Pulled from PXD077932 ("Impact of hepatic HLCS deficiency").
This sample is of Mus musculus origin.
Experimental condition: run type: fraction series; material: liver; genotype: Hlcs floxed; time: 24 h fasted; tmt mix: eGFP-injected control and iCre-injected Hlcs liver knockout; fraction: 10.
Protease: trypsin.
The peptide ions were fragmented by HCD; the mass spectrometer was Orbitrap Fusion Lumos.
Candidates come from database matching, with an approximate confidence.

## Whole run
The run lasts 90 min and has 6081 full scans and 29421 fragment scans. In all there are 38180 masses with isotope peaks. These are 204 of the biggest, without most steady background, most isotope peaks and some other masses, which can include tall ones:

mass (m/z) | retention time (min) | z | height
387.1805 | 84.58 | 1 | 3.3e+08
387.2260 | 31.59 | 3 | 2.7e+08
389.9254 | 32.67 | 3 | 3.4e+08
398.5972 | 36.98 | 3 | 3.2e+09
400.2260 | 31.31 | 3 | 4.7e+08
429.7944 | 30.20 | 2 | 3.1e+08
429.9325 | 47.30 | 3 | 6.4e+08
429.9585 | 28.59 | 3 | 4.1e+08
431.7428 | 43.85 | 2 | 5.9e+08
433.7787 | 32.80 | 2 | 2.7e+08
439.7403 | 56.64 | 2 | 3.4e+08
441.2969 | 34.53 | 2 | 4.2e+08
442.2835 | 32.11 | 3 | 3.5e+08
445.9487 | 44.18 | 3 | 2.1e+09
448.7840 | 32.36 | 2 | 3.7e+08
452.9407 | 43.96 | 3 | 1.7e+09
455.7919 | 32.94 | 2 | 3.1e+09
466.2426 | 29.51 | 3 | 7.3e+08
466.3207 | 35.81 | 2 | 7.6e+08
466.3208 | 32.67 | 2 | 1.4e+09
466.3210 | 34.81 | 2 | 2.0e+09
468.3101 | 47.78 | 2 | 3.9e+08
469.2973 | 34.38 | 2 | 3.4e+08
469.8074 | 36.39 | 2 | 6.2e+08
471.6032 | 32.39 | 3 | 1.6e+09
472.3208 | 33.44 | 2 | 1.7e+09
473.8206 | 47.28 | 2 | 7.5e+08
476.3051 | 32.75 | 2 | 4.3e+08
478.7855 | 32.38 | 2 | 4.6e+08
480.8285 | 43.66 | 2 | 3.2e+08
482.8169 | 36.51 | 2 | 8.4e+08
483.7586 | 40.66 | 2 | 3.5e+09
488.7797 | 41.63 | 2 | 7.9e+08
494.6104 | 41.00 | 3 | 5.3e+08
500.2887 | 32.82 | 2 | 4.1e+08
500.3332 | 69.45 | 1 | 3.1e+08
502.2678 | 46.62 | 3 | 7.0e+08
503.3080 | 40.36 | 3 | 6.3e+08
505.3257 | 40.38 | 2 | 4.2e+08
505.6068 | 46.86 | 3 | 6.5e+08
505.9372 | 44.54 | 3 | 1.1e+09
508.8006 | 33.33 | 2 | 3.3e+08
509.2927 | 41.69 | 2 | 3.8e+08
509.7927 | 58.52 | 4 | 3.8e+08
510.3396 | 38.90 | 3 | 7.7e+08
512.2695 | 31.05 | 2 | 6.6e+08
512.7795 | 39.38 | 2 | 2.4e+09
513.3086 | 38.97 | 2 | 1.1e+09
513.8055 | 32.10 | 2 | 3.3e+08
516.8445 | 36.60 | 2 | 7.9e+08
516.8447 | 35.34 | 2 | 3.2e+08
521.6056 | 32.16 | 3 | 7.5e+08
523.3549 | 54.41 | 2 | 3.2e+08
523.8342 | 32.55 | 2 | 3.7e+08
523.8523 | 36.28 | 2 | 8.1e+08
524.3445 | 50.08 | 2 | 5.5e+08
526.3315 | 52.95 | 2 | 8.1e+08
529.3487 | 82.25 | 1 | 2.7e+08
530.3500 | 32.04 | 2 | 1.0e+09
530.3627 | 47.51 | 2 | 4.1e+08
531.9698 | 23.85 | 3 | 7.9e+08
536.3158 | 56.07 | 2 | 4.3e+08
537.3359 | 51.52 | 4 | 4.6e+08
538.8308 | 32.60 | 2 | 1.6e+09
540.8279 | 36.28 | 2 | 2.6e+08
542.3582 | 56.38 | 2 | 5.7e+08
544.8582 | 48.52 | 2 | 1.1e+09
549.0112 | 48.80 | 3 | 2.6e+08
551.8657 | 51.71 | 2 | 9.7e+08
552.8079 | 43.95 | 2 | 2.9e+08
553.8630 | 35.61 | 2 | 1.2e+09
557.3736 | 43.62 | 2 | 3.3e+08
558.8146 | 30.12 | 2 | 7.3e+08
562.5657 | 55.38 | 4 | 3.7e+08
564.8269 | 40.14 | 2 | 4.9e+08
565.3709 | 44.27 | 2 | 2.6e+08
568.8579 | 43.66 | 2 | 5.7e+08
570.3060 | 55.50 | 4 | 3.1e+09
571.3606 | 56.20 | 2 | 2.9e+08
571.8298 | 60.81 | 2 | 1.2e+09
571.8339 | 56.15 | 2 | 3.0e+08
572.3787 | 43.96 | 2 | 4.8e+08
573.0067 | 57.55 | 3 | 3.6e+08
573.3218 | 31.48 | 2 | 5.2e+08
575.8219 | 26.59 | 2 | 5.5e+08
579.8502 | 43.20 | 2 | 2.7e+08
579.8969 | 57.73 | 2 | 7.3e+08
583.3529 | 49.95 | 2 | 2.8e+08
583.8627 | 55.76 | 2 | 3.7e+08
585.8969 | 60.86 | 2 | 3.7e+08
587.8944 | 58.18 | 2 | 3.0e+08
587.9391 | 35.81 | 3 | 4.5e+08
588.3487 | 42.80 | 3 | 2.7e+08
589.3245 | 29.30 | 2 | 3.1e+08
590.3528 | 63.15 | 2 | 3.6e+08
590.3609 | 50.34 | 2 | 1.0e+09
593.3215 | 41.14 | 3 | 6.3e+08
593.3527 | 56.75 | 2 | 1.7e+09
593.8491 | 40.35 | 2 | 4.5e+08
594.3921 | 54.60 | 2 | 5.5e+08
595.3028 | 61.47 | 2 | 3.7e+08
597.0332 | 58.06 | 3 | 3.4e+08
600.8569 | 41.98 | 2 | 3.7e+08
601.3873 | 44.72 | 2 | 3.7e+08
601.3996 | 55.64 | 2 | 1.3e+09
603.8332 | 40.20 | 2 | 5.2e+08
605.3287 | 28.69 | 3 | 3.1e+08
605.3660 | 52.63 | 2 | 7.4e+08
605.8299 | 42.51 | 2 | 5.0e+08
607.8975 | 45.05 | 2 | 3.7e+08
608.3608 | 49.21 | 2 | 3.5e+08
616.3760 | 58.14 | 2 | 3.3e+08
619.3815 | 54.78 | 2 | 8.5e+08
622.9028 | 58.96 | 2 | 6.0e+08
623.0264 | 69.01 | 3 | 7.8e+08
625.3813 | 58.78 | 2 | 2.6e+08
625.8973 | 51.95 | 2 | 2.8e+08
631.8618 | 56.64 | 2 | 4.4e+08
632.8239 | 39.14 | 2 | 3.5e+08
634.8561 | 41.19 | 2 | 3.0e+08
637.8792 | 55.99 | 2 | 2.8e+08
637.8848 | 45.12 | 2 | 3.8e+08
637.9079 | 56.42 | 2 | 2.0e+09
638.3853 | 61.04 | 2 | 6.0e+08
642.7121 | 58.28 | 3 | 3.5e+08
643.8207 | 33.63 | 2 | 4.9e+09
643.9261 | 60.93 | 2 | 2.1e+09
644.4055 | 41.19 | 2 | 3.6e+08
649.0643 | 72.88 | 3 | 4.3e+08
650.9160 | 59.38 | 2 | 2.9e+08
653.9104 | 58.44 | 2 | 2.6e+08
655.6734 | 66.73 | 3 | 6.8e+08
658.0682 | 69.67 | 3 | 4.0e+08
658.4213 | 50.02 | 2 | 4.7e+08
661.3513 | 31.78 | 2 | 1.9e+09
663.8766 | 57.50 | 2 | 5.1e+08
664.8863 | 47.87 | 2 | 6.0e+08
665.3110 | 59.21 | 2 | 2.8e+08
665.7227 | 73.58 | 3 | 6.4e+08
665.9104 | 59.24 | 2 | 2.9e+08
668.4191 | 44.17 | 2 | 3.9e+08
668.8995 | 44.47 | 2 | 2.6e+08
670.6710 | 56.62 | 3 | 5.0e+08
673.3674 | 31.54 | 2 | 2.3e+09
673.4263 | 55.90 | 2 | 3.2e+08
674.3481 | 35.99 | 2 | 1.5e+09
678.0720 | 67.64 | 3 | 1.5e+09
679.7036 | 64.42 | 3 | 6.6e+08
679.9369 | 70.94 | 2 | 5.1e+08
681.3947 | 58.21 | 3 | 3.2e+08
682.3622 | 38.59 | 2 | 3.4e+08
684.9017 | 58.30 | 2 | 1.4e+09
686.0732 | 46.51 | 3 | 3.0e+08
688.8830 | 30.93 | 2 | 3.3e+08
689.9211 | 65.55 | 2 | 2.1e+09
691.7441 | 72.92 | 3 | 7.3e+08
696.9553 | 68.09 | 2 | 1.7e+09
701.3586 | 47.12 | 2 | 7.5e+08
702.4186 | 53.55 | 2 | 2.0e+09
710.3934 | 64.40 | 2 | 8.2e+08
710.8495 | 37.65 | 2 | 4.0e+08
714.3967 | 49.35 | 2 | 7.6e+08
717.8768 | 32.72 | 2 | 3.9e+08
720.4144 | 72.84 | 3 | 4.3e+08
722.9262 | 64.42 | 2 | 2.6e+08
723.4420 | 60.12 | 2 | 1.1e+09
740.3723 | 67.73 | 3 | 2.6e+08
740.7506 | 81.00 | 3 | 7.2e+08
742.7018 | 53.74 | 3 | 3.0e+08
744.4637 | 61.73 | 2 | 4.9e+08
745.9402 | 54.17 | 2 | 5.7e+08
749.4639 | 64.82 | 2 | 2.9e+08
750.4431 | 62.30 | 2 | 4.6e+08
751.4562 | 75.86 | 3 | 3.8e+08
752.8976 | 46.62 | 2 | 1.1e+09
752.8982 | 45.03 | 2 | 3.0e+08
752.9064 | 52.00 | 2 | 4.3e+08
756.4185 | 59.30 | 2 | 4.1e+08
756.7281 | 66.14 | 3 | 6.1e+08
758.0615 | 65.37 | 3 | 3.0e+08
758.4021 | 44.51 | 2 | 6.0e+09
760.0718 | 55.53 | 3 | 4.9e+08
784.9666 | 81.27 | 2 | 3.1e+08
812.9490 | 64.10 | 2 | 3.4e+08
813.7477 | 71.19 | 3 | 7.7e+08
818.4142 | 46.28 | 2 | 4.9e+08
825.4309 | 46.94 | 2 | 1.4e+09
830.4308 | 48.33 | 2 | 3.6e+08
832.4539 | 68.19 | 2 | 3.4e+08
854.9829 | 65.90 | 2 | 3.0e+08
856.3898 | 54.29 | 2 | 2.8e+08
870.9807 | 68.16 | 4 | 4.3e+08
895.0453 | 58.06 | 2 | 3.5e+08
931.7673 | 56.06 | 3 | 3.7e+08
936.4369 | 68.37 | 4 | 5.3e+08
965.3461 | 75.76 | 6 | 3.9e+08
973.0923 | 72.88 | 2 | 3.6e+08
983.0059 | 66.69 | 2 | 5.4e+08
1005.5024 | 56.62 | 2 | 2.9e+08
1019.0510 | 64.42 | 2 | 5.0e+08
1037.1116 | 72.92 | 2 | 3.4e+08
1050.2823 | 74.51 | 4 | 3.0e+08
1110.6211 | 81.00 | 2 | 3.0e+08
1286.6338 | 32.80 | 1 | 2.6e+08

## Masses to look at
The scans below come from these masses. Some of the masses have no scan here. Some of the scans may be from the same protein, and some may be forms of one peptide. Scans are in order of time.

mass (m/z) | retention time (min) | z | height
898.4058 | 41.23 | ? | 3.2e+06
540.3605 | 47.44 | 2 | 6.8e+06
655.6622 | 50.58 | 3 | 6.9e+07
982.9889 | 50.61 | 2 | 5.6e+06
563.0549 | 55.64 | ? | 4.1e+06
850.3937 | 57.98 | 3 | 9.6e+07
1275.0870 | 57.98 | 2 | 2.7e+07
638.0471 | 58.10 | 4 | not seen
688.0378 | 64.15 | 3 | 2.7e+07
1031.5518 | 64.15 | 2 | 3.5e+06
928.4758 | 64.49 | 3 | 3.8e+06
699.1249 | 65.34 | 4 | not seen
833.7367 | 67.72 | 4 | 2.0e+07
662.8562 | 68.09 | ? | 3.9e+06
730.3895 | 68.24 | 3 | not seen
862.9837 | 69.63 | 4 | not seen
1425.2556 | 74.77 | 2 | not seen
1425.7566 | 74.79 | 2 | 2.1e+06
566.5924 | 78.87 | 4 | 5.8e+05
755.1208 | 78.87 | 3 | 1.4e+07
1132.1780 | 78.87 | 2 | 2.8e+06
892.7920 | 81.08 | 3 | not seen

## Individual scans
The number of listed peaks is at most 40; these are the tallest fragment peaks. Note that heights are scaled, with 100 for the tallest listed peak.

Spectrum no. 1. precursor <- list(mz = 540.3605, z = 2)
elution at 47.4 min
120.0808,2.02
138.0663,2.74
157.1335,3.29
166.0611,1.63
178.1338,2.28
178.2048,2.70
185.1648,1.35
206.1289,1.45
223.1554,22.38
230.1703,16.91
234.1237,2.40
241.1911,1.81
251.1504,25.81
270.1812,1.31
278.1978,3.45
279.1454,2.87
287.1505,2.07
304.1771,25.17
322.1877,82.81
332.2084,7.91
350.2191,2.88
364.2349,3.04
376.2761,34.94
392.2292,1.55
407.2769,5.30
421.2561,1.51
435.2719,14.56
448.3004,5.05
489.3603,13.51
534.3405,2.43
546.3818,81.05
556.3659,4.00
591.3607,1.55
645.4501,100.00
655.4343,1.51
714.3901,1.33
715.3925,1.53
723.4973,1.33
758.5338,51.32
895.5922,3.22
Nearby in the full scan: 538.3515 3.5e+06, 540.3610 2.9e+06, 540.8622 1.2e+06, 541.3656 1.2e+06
Match: ALHLVGLK(tmt) (prob. 99%)
Annotated peaks: 645.4501 y4; 322.1877 b3; 546.3818 y3; 758.5338 y5; 376.2761 y1; 251.1504 int(LH); 304.1771 b3-H2O; 223.1554 int(LH-CO); 230.1703 tag ion; 435.2719 b4; 489.3603 y2; 407.2769 a4; 448.3004 y6(2+); 157.1335 a2; 895.5922 y6; 364.2349 int(LHL); 350.2191 int(HLV); 534.3405 b5; 591.3607 b6; 270.1812 int(LVG)

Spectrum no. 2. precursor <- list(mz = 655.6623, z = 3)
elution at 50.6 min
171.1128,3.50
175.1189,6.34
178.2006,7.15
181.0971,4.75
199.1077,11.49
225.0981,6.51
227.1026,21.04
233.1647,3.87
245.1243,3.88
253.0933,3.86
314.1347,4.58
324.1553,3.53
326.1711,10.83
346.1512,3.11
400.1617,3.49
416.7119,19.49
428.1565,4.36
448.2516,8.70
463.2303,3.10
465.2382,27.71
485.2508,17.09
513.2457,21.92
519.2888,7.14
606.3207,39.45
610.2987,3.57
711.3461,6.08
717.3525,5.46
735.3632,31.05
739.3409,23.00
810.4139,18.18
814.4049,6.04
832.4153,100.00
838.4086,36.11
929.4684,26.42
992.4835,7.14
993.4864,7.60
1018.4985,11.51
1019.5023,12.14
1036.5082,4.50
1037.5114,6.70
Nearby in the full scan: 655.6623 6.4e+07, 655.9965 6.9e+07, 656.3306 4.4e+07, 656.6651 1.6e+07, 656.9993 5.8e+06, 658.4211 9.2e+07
Match: LFDHPEVPTPPESASVSR (prob. 99%)
Annotated peaks: 832.4153 y8; 606.3207 y6; 838.4086 b7; 735.3632 y7; 465.2382 y9(2+); 929.4684 y9; 739.3409 b6; 513.2457 b4; 227.1026 int(PE); 416.7119 y8(2+); 810.4139 a7; 485.2508 a4; 1019.5023 b9-H2O+i; 1018.4985 b9-H2O; 199.1077 int(PT); 326.1711 int(PEV); 448.2516 y4; 519.2888 y5; 225.0981 int(DH-CO); 175.1189 y1; 711.3461 a6; 814.4049 y8-H2O; 717.3525 y7-H2O; 181.0971 int(PT-H2O); 314.1347 int(PES); 1036.5082 b9; 245.1243 y2-NH3; 233.1647 a2; 253.0933 int(DH); 610.2987 b5; 324.1553 int(PPE); 171.1128 int(PT-CO); 400.1617 int(FDH); 463.2303 int(HPEV)

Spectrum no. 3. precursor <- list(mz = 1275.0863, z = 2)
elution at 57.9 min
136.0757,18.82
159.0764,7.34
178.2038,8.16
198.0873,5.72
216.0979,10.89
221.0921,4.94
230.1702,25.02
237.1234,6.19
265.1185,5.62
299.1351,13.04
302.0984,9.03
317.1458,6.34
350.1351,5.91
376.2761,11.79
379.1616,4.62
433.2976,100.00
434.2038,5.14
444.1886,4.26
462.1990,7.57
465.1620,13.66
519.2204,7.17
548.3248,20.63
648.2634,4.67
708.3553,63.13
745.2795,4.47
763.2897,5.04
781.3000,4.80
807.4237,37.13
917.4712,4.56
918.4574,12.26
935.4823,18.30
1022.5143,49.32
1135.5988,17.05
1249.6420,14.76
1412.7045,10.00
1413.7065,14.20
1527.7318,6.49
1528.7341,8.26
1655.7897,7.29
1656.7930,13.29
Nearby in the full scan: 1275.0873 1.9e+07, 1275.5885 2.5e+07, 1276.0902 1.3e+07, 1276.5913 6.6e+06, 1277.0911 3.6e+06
Match: TGGTYGEDLGADYNLSQVC(cam)DGK(tmt) (prob. 99%)
Annotated peaks: 433.2976 y2; 708.3553 y4; 1022.5143 y7; 807.4237 y5; 230.1702 tag ion; 548.3248 y3; 136.0757 Y immonium; 935.4823 y6; 1135.5988 y8; 1249.6420 y9; 1413.7065 y10+i; 465.1620 int(YGED); 1656.7930 y13+i; 299.1351 b4-H2O; 918.4574 y6-NH3; 376.2761 y1; 216.0979 b3; 1412.7045 y10; 302.0984 int(GED); 1528.7341 y11+i; 462.1990 b5-H2O; 159.0764 b2; 1655.7897 y13; 519.2204 b6-H2O; 1527.7318 y11; 317.1458 b4; 237.1234 int(TY-CO); 350.1351 int(YGE); 198.0873 b3-H2O; 265.1185 int(TY); 763.2897 b8-H2O; 221.0921 int(YG); 781.3000 b8; 648.2634 b7-H2O; 379.1616 int(GGTY); 917.4712 y6-H2O

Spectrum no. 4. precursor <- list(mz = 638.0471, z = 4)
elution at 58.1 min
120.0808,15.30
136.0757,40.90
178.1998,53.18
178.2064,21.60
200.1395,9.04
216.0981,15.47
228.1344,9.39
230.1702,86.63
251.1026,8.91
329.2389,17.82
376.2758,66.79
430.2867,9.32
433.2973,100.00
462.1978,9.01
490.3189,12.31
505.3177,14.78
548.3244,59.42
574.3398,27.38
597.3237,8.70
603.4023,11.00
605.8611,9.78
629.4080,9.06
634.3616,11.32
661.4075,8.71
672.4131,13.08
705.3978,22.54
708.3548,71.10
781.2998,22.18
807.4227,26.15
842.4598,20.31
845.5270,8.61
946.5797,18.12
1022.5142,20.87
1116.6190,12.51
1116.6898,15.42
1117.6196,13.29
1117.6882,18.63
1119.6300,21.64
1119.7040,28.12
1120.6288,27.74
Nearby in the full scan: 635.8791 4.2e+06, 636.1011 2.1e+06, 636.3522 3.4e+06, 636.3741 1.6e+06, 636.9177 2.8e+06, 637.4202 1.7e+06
Same neutral mass as scan 3, in a different charge state and at about the same time. The peaks in common include that scan's b3, b8, y1, y2, y3, y4, y5 and y7.
Match: TGGTYGEDLGADYNLSQVC(cam)DGK(tmt) (prob. 90%)
Annotated peaks: 433.2973 y2; 230.1702 tag ion; 708.3548 y4; 376.2758 y1; 548.3244 y3; 136.0757 Y immonium; 807.4227 y5; 781.2998 b8; 1022.5142 y7; 216.0981 b3; 228.1344 int(NL); 200.1395 int(NL-CO); 462.1978 b5-H2O

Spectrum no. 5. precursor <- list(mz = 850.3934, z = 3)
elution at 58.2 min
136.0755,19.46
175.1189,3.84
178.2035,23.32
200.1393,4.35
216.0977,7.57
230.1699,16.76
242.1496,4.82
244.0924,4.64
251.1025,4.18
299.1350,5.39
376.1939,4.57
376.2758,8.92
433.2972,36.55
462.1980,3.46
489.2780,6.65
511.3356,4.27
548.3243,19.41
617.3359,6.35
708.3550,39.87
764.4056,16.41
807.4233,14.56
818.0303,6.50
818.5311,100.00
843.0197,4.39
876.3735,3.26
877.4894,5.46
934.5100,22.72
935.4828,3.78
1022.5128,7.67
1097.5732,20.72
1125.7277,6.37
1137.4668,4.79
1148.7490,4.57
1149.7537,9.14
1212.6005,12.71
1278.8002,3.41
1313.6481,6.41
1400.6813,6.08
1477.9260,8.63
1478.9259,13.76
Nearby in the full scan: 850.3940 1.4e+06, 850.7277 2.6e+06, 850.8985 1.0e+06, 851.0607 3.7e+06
The same neutral mass as scan 3, in a different charge state and at about the same time. The peaks in common include that scan's b3, y1, y2, y3, y4, y5, y6 and y7.
Match: TGGTYGEDLGADYNLSQVC(cam)DGK(tmt) (prob. 90%)
Annotated peaks: 708.3550 y4; 433.2972 y2; 136.0755 Y immonium; 548.3243 y3; 230.1699 tag ion; 807.4233 y5; 376.2758 y1; 1022.5128 y7; 216.0977 b3; 299.1350 b4-H2O; 242.1496 int(LGA); 1137.4668 b12; 244.0924 int(GAD); 935.4828 y6; 462.1980 b5-H2O; 876.3735 b9-H2O

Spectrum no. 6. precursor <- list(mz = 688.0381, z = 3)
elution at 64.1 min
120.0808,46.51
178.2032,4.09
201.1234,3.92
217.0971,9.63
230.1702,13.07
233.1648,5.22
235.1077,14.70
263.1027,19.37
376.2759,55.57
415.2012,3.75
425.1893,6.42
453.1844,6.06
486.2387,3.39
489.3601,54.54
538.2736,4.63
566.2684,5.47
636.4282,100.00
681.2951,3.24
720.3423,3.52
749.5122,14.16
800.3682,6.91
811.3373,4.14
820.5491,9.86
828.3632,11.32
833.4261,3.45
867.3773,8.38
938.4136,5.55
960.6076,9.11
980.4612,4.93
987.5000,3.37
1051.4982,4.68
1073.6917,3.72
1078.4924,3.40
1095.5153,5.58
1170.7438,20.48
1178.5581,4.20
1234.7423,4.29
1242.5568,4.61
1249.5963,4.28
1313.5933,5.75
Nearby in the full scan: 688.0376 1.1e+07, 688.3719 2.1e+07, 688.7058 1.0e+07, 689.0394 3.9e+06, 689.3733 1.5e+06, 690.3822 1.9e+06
Match: FDLSNNHPLGM(ox)AIFLK(tmt) (prob. 99%)
Annotated peaks: 636.4282 y3; 376.2759 y1; 489.3601 y2; 120.0808 F immonium; 1170.7438 y9-CH4SO; 263.1027 b2; 235.1077 a2; 749.5122 y4; 230.1702 tag ion; 828.3632 b7; 820.5491 y5; 960.6076 y7-CH4SO; 800.3682 a7; 453.1844 int(SNNH); 1313.5933 b12; 1095.5153 b10; 1242.5568 b11; 1234.7423 y9; 1249.5963 b12-CH4SO; 1178.5581 b11-CH4SO; 811.3373 b7-NH3; 201.1234 int(LS); 415.2012 int(PLGM(ox)); 1073.6917 y8-CH4SO; 1078.4924 b10-NH3; 486.2387 int(PLGM(ox)A)

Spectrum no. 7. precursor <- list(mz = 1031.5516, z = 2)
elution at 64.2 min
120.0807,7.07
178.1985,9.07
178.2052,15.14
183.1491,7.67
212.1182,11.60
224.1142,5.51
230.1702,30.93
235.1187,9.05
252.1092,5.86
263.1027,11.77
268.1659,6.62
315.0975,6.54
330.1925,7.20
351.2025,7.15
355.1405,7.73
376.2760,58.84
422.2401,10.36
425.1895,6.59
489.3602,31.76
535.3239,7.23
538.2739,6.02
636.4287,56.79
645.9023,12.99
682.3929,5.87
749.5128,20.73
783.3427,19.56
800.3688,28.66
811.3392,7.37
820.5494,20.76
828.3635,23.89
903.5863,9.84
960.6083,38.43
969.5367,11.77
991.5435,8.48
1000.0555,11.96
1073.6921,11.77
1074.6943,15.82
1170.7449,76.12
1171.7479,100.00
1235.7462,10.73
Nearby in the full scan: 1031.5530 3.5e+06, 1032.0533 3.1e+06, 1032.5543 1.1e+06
Same neutral mass as scan 6, at another charge and at about the same time. Recurring here: scan 6's b2, b7, y1, y2, y3, y4 and y5.
Match: FDLSNNHPLGM(ox)AIFLK(tmt) (prob. 90%)
Annotated peaks: 1171.7479 y9-CH4SO+i; 1170.7449 y9-CH4SO; 376.2760 y1; 636.4287 y3; 960.6083 y7-CH4SO; 489.3602 y2; 230.1702 tag ion; 800.3688 a7; 828.3635 b7; 820.5494 y5; 749.5128 y4; 263.1027 b2; 1073.6921 y8-CH4SO; 903.5863 y6-CH4SO; 811.3392 b7-NH3; 120.0807 F immonium; 268.1659 int(PLG)

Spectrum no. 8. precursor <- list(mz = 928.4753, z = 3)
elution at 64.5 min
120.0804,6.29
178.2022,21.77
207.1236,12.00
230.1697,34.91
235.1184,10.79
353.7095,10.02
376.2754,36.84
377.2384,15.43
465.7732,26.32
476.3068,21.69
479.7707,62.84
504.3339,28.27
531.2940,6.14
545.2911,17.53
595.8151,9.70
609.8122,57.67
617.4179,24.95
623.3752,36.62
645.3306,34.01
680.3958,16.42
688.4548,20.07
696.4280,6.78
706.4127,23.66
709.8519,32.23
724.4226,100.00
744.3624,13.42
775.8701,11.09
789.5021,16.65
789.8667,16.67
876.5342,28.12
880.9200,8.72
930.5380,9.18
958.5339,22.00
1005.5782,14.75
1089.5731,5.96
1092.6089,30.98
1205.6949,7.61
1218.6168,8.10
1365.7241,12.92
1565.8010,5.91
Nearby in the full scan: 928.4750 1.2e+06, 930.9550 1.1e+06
Match: (tmt)-FVFTPHMEAEC(cam)LSESTALQK(tmt) (prob. 99%)
Annotated peaks: 724.4226 b4; 479.7707 b6(2+); 609.8122 b8(2+); 376.2754 y1; 623.3752 b3; 230.1697 tag ion; 645.3306 b9(2+); 709.8519 b10(2+); 1092.6089 y8; 504.3339 y2; 876.5342 y6; 617.4179 y3; 706.4127 b4-H2O; 958.5339 b6; 476.3068 b2; 688.4548 y4; 545.2911 b7(2+); 789.8667 b11(2+); 789.5021 y5; 377.2384 b1; 1005.5782 y7; 1365.7241 y10; 207.1236 int(PH-CO); 235.1184 int(PH); 930.5380 a6; 880.9200 b13-H2O(2+); 1218.6168 b8; 1205.6949 y9; 696.4280 a4; 120.0804 F immonium; 1089.5731 b7; 1565.8010 y12

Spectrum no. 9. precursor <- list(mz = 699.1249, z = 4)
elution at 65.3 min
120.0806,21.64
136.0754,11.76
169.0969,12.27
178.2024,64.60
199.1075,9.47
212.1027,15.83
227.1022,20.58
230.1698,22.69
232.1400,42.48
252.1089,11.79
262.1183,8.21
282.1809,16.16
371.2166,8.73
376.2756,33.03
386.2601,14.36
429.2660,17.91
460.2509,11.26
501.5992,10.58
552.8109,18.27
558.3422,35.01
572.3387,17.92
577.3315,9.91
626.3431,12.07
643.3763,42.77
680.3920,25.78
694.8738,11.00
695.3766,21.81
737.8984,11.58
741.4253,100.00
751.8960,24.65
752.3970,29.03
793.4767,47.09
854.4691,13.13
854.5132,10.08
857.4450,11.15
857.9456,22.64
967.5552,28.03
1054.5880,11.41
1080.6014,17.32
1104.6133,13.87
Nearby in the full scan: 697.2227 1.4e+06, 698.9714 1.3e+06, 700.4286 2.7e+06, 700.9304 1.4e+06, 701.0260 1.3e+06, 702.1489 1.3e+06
Match: (tmt)-GVWAPNLHFHNPNPEIPALLDGR (prob. 99%)
Annotated peaks: 741.4253 y7; 643.3763 b4; 232.1400 y2; 752.3970 b11(2+)+i; 967.5552 b7; 751.8960 b11(2+); 230.1698 tag ion; 857.9456 b13(2+)+i; 120.0806 F immonium; 227.1022 int(PE); 552.8109 b8(2+); 572.3387 b3; 1080.6014 y10; 282.1809 int(IPA); 212.1027 int(PN); 386.2601 b2; 1104.6133 b8; 854.4691 b6; 169.0969 int(AP); 626.3431 b9(2+); 252.1089 int(HN); 460.2509 y4; 857.4450 b13(2+); 694.8738 b10(2+); 501.5992 b11(3+); 854.5132 y8; 199.1075 int(PE-CO); 371.2166 y7(2+)

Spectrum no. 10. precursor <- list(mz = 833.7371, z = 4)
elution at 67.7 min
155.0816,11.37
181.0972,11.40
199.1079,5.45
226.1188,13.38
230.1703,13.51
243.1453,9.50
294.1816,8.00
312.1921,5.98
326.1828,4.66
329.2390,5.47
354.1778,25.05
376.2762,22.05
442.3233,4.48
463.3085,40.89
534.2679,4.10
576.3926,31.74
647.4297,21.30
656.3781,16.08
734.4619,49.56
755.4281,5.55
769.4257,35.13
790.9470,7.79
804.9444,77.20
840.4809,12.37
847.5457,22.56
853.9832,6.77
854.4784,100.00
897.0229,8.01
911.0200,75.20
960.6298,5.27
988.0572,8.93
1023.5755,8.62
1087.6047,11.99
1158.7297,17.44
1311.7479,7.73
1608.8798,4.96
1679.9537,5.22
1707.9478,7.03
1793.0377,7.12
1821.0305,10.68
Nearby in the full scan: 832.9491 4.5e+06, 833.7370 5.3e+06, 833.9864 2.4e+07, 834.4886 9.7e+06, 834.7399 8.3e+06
Match: (tmt)-VLVQVREEEPEAVLPGAQPTLISAISK(tmt) (prob. 99%)
Annotated peaks: 854.4784 b13(2+); 804.9444 b12(2+); 911.0200 b14(2+); 734.4619 y5; 463.3085 y2; 769.4257 b11(2+); 576.3926 y3; 354.1778 int(PGAQ); 847.5457 y6; 376.2762 y1; 647.4297 y4; 1158.7297 y9; 656.3781 b9(2+); 230.1703 tag ion; 226.1188 int(QP); 1087.6047 b18(2+); 181.0972 int(PT-H2O); 155.0816 int(PG); 1821.0305 b14; 988.0572 b16(2+); 1023.5755 b17(2+); 294.1816 int(PTL-H2O); 1311.7479 b9; 1793.0377 a14; 1707.9478 b13; 312.1921 int(PTL); 329.2390 b1; 199.1079 int(PT); 960.6298 y7; 1679.9537 a13; 1608.8798 b12; 442.3233 b2

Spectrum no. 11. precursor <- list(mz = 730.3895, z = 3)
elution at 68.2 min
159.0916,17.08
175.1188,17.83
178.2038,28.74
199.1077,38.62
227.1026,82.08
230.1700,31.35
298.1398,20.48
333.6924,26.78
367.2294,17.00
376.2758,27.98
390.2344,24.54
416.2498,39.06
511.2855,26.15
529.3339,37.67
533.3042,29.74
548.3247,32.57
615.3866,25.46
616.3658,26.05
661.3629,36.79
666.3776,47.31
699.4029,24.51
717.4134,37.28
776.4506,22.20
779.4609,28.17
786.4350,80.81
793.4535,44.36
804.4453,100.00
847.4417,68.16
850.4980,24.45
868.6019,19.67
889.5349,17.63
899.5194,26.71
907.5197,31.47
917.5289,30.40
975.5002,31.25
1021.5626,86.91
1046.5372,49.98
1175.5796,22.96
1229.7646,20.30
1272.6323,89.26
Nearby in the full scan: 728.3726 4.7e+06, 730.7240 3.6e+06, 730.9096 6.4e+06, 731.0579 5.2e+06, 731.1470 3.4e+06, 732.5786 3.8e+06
Match: (tmt)-WLSTSIPEAQWQSSLAR (prob. 99%)
Annotated peaks: 804.4453 b5; 1272.6323 y11; 227.1026 int(PE); 786.4350 b5-H2O; 847.4417 y7; 1046.5372 y9; 416.2498 b1; 199.1077 int(PE-CO); 529.3339 b2; 717.4134 b4; 661.3629 y6; 230.1700 tag ion; 975.5002 y8; 917.5289 b6; 533.3042 y5; 899.5194 b6-H2O; 616.3658 b3; 699.4029 b4-H2O; 1175.5796 y10; 776.4506 a5; 298.1398 int(PEA); 175.1188 y1; 889.5349 a6; 159.0916 W immonium

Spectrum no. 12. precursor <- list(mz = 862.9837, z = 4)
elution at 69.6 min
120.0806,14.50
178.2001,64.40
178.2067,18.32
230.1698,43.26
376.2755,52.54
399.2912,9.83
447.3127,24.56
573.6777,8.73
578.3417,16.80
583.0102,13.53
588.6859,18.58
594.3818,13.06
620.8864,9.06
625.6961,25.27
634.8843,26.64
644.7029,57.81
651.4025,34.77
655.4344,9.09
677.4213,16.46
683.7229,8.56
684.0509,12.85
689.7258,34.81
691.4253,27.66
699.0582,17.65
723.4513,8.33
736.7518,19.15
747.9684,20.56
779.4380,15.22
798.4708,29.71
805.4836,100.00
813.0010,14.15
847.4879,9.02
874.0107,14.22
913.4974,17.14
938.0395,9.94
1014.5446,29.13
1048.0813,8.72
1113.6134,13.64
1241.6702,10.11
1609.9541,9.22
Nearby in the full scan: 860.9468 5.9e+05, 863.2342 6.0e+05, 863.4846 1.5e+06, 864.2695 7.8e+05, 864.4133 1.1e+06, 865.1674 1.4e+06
Match: (tmt)-DLK(tmt)PENLLIDHQGYIQVTDFGFAK(tmt) (prob. 99%)
Annotated peaks: 805.4836 b10(2+); 644.7029 b13(3+); 376.2755 y1; 230.1698 tag ion; 651.4025 y4; 798.4708 y5; 1014.5446 y7; 691.4253 b8(2+); 634.8843 b7(2+); 625.6961 b12(3+); 447.3127 y2; 747.9684 b9(2+); 736.7518 b15(3+); 699.0582 b14(3+); 913.4974 y6; 578.3417 b6(2+); 779.4380 b16(3+); 120.0806 F immonium; 874.0107 b11(2+); 1113.6134 y8; 583.0102 b11(3+); 594.3818 y3; 1241.6702 y9; 938.0395 b12(2+); 1609.9541 b10; 1048.0813 b14(2+)

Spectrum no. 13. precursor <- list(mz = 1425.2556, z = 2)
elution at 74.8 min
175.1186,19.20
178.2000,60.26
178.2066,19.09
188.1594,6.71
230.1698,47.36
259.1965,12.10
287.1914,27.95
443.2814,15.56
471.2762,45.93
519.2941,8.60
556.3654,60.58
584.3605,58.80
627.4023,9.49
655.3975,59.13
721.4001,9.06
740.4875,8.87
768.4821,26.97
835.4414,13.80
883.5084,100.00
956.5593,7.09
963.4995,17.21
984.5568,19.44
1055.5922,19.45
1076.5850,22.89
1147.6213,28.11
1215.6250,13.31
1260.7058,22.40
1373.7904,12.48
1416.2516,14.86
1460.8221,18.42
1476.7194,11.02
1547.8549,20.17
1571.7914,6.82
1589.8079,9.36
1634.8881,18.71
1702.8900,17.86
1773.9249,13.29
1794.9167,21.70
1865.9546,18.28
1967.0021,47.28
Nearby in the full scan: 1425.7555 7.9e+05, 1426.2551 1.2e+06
Match: (tmt)-GPSIALDTAC(cam)SSSLLALQNAYQAIR (prob. 99%)
Annotated peaks: 883.5084 b7; 556.3654 a4; 655.3975 b5; 584.3605 b4; 230.1698 tag ion; 1967.0021 y18; 471.2762 b3; 1147.6213 y10; 287.1914 b1; 768.4821 b6; 1076.5850 y9; 1260.7058 y11; 1794.9167 y16; 1547.8549 y14; 1055.5922 b9; 984.5568 b8; 175.1186 y1; 1634.8881 y15; 1460.8221 y13; 1865.9546 y17; 1702.8900 b15; 963.4995 y8; 443.2814 a3; 1416.2516 precursor-H2O(2+); 835.4414 y7; 1215.6250 b10; 1773.9249 b16; 1373.7904 y12; 259.1965 a1; 1476.7194 b13; 627.4023 a5; 1589.8079 b14; 721.4001 y6; 740.4875 a6; 956.5593 a8; 1571.7914 b14-H2O

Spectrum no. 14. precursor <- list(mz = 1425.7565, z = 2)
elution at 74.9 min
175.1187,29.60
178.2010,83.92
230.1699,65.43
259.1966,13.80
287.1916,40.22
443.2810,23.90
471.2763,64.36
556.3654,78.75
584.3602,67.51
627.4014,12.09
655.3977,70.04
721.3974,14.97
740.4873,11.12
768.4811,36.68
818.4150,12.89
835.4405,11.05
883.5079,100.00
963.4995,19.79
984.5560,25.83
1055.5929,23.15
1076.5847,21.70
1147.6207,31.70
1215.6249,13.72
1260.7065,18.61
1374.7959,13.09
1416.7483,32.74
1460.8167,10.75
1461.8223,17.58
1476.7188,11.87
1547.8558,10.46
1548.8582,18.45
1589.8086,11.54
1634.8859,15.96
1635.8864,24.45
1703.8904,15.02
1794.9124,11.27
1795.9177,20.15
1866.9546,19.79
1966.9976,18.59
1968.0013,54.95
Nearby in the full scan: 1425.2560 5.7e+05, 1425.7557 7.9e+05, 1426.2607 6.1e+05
Match: (tmt)-GPSIALDTAC(cam)SSSLLALQNAYQAIR as its M+1 isotope (prob. 99%)
Annotated peaks: 883.5079 b7; 556.3654 a4; 655.3977 b5; 584.3602 b4; 230.1699 tag ion; 471.2763 b3; 1968.0013 y18+i; 287.1916 b1; 768.4811 b6; 1416.7483 precursor-NH3(2+); 1147.6207 y10; 175.1187 y1; 984.5560 b8; 1635.8864 y15+i; 443.2810 a3; 1055.5929 b9; 1076.5847 y9; 1795.9177 y16+i; 963.4995 y8; 1260.7065 y11; 1966.9976 y18; 1548.8582 y14+i; 1461.8223 y13+i; 1634.8859 y15; 721.3974 y6; 259.1966 a1; 1215.6249 b10; 818.4150 y7-NH3; 627.4014 a5; 1476.7188 b13; 1589.8086 b14; 1794.9124 y16; 740.4873 a6; 835.4405 y7; 1460.8167 y13; 1547.8558 y14

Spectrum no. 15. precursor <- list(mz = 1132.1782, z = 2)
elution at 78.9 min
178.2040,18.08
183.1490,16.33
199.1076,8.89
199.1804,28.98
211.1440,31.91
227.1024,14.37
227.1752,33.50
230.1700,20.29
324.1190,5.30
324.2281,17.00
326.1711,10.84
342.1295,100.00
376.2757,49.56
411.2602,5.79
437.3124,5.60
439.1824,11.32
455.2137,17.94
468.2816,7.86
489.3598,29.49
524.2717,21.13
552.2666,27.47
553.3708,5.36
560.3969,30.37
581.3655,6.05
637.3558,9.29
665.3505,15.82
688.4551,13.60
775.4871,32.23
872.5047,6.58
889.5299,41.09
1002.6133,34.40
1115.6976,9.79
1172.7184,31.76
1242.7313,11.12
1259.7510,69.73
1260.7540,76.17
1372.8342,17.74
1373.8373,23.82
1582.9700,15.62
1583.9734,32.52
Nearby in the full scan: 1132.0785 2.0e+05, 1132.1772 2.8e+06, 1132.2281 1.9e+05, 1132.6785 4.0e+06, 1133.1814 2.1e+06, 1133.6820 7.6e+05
Match: LLLPEDPLISGLLNSQALK(tmt) (prob. 98%)
Annotated peaks: 342.1295 int(PED); 1260.7540 y10+i; 1259.7510 y10; 376.2757 y1; 889.5299 y6; 1002.6133 y7; 227.1752 b2; 775.4871 y5; 211.1440 int(LP); 1172.7184 y9; 560.3969 y3; 489.3598 y2; 199.1804 a2; 552.2666 int(PEDPL); 1373.8373 y11+i; 230.1700 tag ion; 455.2137 int(LPED); 1372.8342 y11; 324.2281 int(LLP); 183.1490 int(LP-CO); 665.3505 int(PEDPLI); 1582.9700 y13; 227.1024 int(PE); 688.4551 y4; 439.1824 int(PEDP); 1242.7313 y10-NH3; 326.1711 int(DPL); 1115.6976 y8; 199.1076 int(PE-CO); 468.2816 int(PLISG); 872.5047 y6-NH3; 581.3655 int(PLISGL); 411.2602 int(PLIS); 437.3124 b4; 324.1190 int(PED-H2O)

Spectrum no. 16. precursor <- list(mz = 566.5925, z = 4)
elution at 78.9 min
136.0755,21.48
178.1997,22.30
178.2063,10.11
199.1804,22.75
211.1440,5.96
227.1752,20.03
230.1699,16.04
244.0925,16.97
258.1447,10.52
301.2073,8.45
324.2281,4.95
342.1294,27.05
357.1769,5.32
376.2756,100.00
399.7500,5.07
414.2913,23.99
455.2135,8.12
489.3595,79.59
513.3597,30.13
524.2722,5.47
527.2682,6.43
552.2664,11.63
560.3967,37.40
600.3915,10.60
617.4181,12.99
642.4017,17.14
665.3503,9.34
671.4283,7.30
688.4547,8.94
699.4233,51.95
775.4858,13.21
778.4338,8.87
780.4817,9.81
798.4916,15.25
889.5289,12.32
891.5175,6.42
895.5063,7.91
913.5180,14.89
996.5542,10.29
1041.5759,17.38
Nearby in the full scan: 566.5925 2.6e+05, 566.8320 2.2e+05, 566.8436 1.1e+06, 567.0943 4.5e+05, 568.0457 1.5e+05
The same neutral mass as scan 15, at another charge and at about the same time. The peaks in common include scan 15's b2, y1, y2, y3, y4, y5 and y6.
Match: LLLPEDPLISGLLNSQALK(tmt) (prob. 99%)
Annotated peaks: 376.2756 y1; 489.3595 y2; 560.3967 y3; 342.1294 int(PED); 199.1804 a2; 227.1752 b2; 230.1699 tag ion; 775.4858 y5; 889.5289 y6; 552.2664 int(PEDPL); 258.1447 int(ISG); 665.3503 int(PEDPLI); 688.4547 y4; 778.4338 b7; 455.2135 int(LPED); 671.4283 y4-NH3; 891.5175 b8; 211.1440 int(LP); 324.2281 int(LLP)

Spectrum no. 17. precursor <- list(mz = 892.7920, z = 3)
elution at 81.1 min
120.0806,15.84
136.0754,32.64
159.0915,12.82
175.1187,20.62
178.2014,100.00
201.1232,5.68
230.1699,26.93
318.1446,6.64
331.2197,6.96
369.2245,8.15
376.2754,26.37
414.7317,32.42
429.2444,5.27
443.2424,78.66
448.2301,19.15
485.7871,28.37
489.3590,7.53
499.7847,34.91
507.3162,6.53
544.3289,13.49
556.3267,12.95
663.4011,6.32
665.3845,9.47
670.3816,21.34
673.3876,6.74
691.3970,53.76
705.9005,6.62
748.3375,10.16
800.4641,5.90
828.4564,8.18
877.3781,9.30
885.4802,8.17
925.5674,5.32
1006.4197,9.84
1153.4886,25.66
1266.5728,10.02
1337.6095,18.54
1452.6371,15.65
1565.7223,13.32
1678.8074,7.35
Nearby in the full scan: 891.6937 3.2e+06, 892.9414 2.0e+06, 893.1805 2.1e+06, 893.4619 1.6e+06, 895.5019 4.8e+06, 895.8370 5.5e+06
Match: (tmt)-NVTFHGILLDALFEEANDSWR (prob. 99%)
Annotated peaks: 443.2424 b6(2+); 691.3970 b4; 499.7847 b7(2+); 414.7317 b5(2+); 230.1699 tag ion; 1153.4886 y9; 670.3816 b10(2+); 175.1187 y1; 448.2301 y3; 1337.6095 y11; 120.0806 F immonium; 1452.6371 y12; 544.3289 b3; 1565.7223 y13; 556.3267 b8(2+); 159.0915 W immonium; 748.3375 y6; 1266.5728 y10; 1006.4197 y8; 877.3781 y7; 828.4564 b5; 885.4802 b6; 1678.8074 y14; 673.3876 b4-H2O; 705.9005 b11(2+); 663.4011 a4; 800.4641 a5; 201.1232 int(VT)

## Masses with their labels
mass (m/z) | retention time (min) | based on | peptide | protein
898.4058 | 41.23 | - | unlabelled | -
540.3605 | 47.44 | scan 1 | ALHLVGLK(tmt) | Fasn
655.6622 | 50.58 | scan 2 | LFDHPEVPTPPESASVSR | Fasn
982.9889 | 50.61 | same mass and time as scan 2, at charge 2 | LFDHPEVPTPPESASVSR | Fasn
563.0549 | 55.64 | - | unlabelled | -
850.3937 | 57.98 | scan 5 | TGGTYGEDLGADYNLSQVC(cam)DGK(tmt) | Fasn
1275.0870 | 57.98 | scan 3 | TGGTYGEDLGADYNLSQVC(cam)DGK(tmt) | Fasn
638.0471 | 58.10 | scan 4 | TGGTYGEDLGADYNLSQVC(cam)DGK(tmt) | Fasn
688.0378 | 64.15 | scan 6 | FDLSNNHPLGM(ox)AIFLK(tmt) | Fasn
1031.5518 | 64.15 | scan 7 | FDLSNNHPLGM(ox)AIFLK(tmt) | Fasn
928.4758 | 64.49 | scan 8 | (tmt)-FVFTPHMEAEC(cam)LSESTALQK(tmt) | Fasn
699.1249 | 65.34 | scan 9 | (tmt)-GVWAPNLHFHNPNPEIPALLDGR | Fasn
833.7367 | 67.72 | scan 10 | (tmt)-VLVQVREEEPEAVLPGAQPTLISAISK(tmt) | Fasn
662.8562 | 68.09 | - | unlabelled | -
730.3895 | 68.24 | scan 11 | (tmt)-WLSTSIPEAQWQSSLAR | Fasn
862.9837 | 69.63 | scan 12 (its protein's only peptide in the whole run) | (tmt)-DLK(tmt)PENLLIDHQGYIQVTDFGFAK(tmt) | Prkacb (rests on one peptide)
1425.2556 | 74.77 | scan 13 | (tmt)-GPSIALDTAC(cam)SSSLLALQNAYQAIR | Fasn
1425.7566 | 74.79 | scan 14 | (tmt)-GPSIALDTAC(cam)SSSLLALQNAYQAIR as its M+1 isotope | Fasn
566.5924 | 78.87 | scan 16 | LLLPEDPLISGLLNSQALK(tmt) | Fasn
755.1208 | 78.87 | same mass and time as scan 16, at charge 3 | LLLPEDPLISGLLNSQALK(tmt) | Fasn
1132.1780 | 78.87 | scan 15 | LLLPEDPLISGLLNSQALK(tmt) | Fasn
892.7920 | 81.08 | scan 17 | (tmt)-NVTFHGILLDALFEEANDSWR | Fasn

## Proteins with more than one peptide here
- Scans 1, 2, 3, 4, 5, 6, 7, 8, 9, 10, 11, 13, 14, 15, 16 and 17: 11 peptides of Fatty acid synthase (Fasn, P19096). These scans cover residues 152-176, 351-373, 712-728, 968-985, 1118-1137, 1202-1220, 1379-1386, 1765-1801, 1845-1871 and 2443-2464 of its 2504 residues.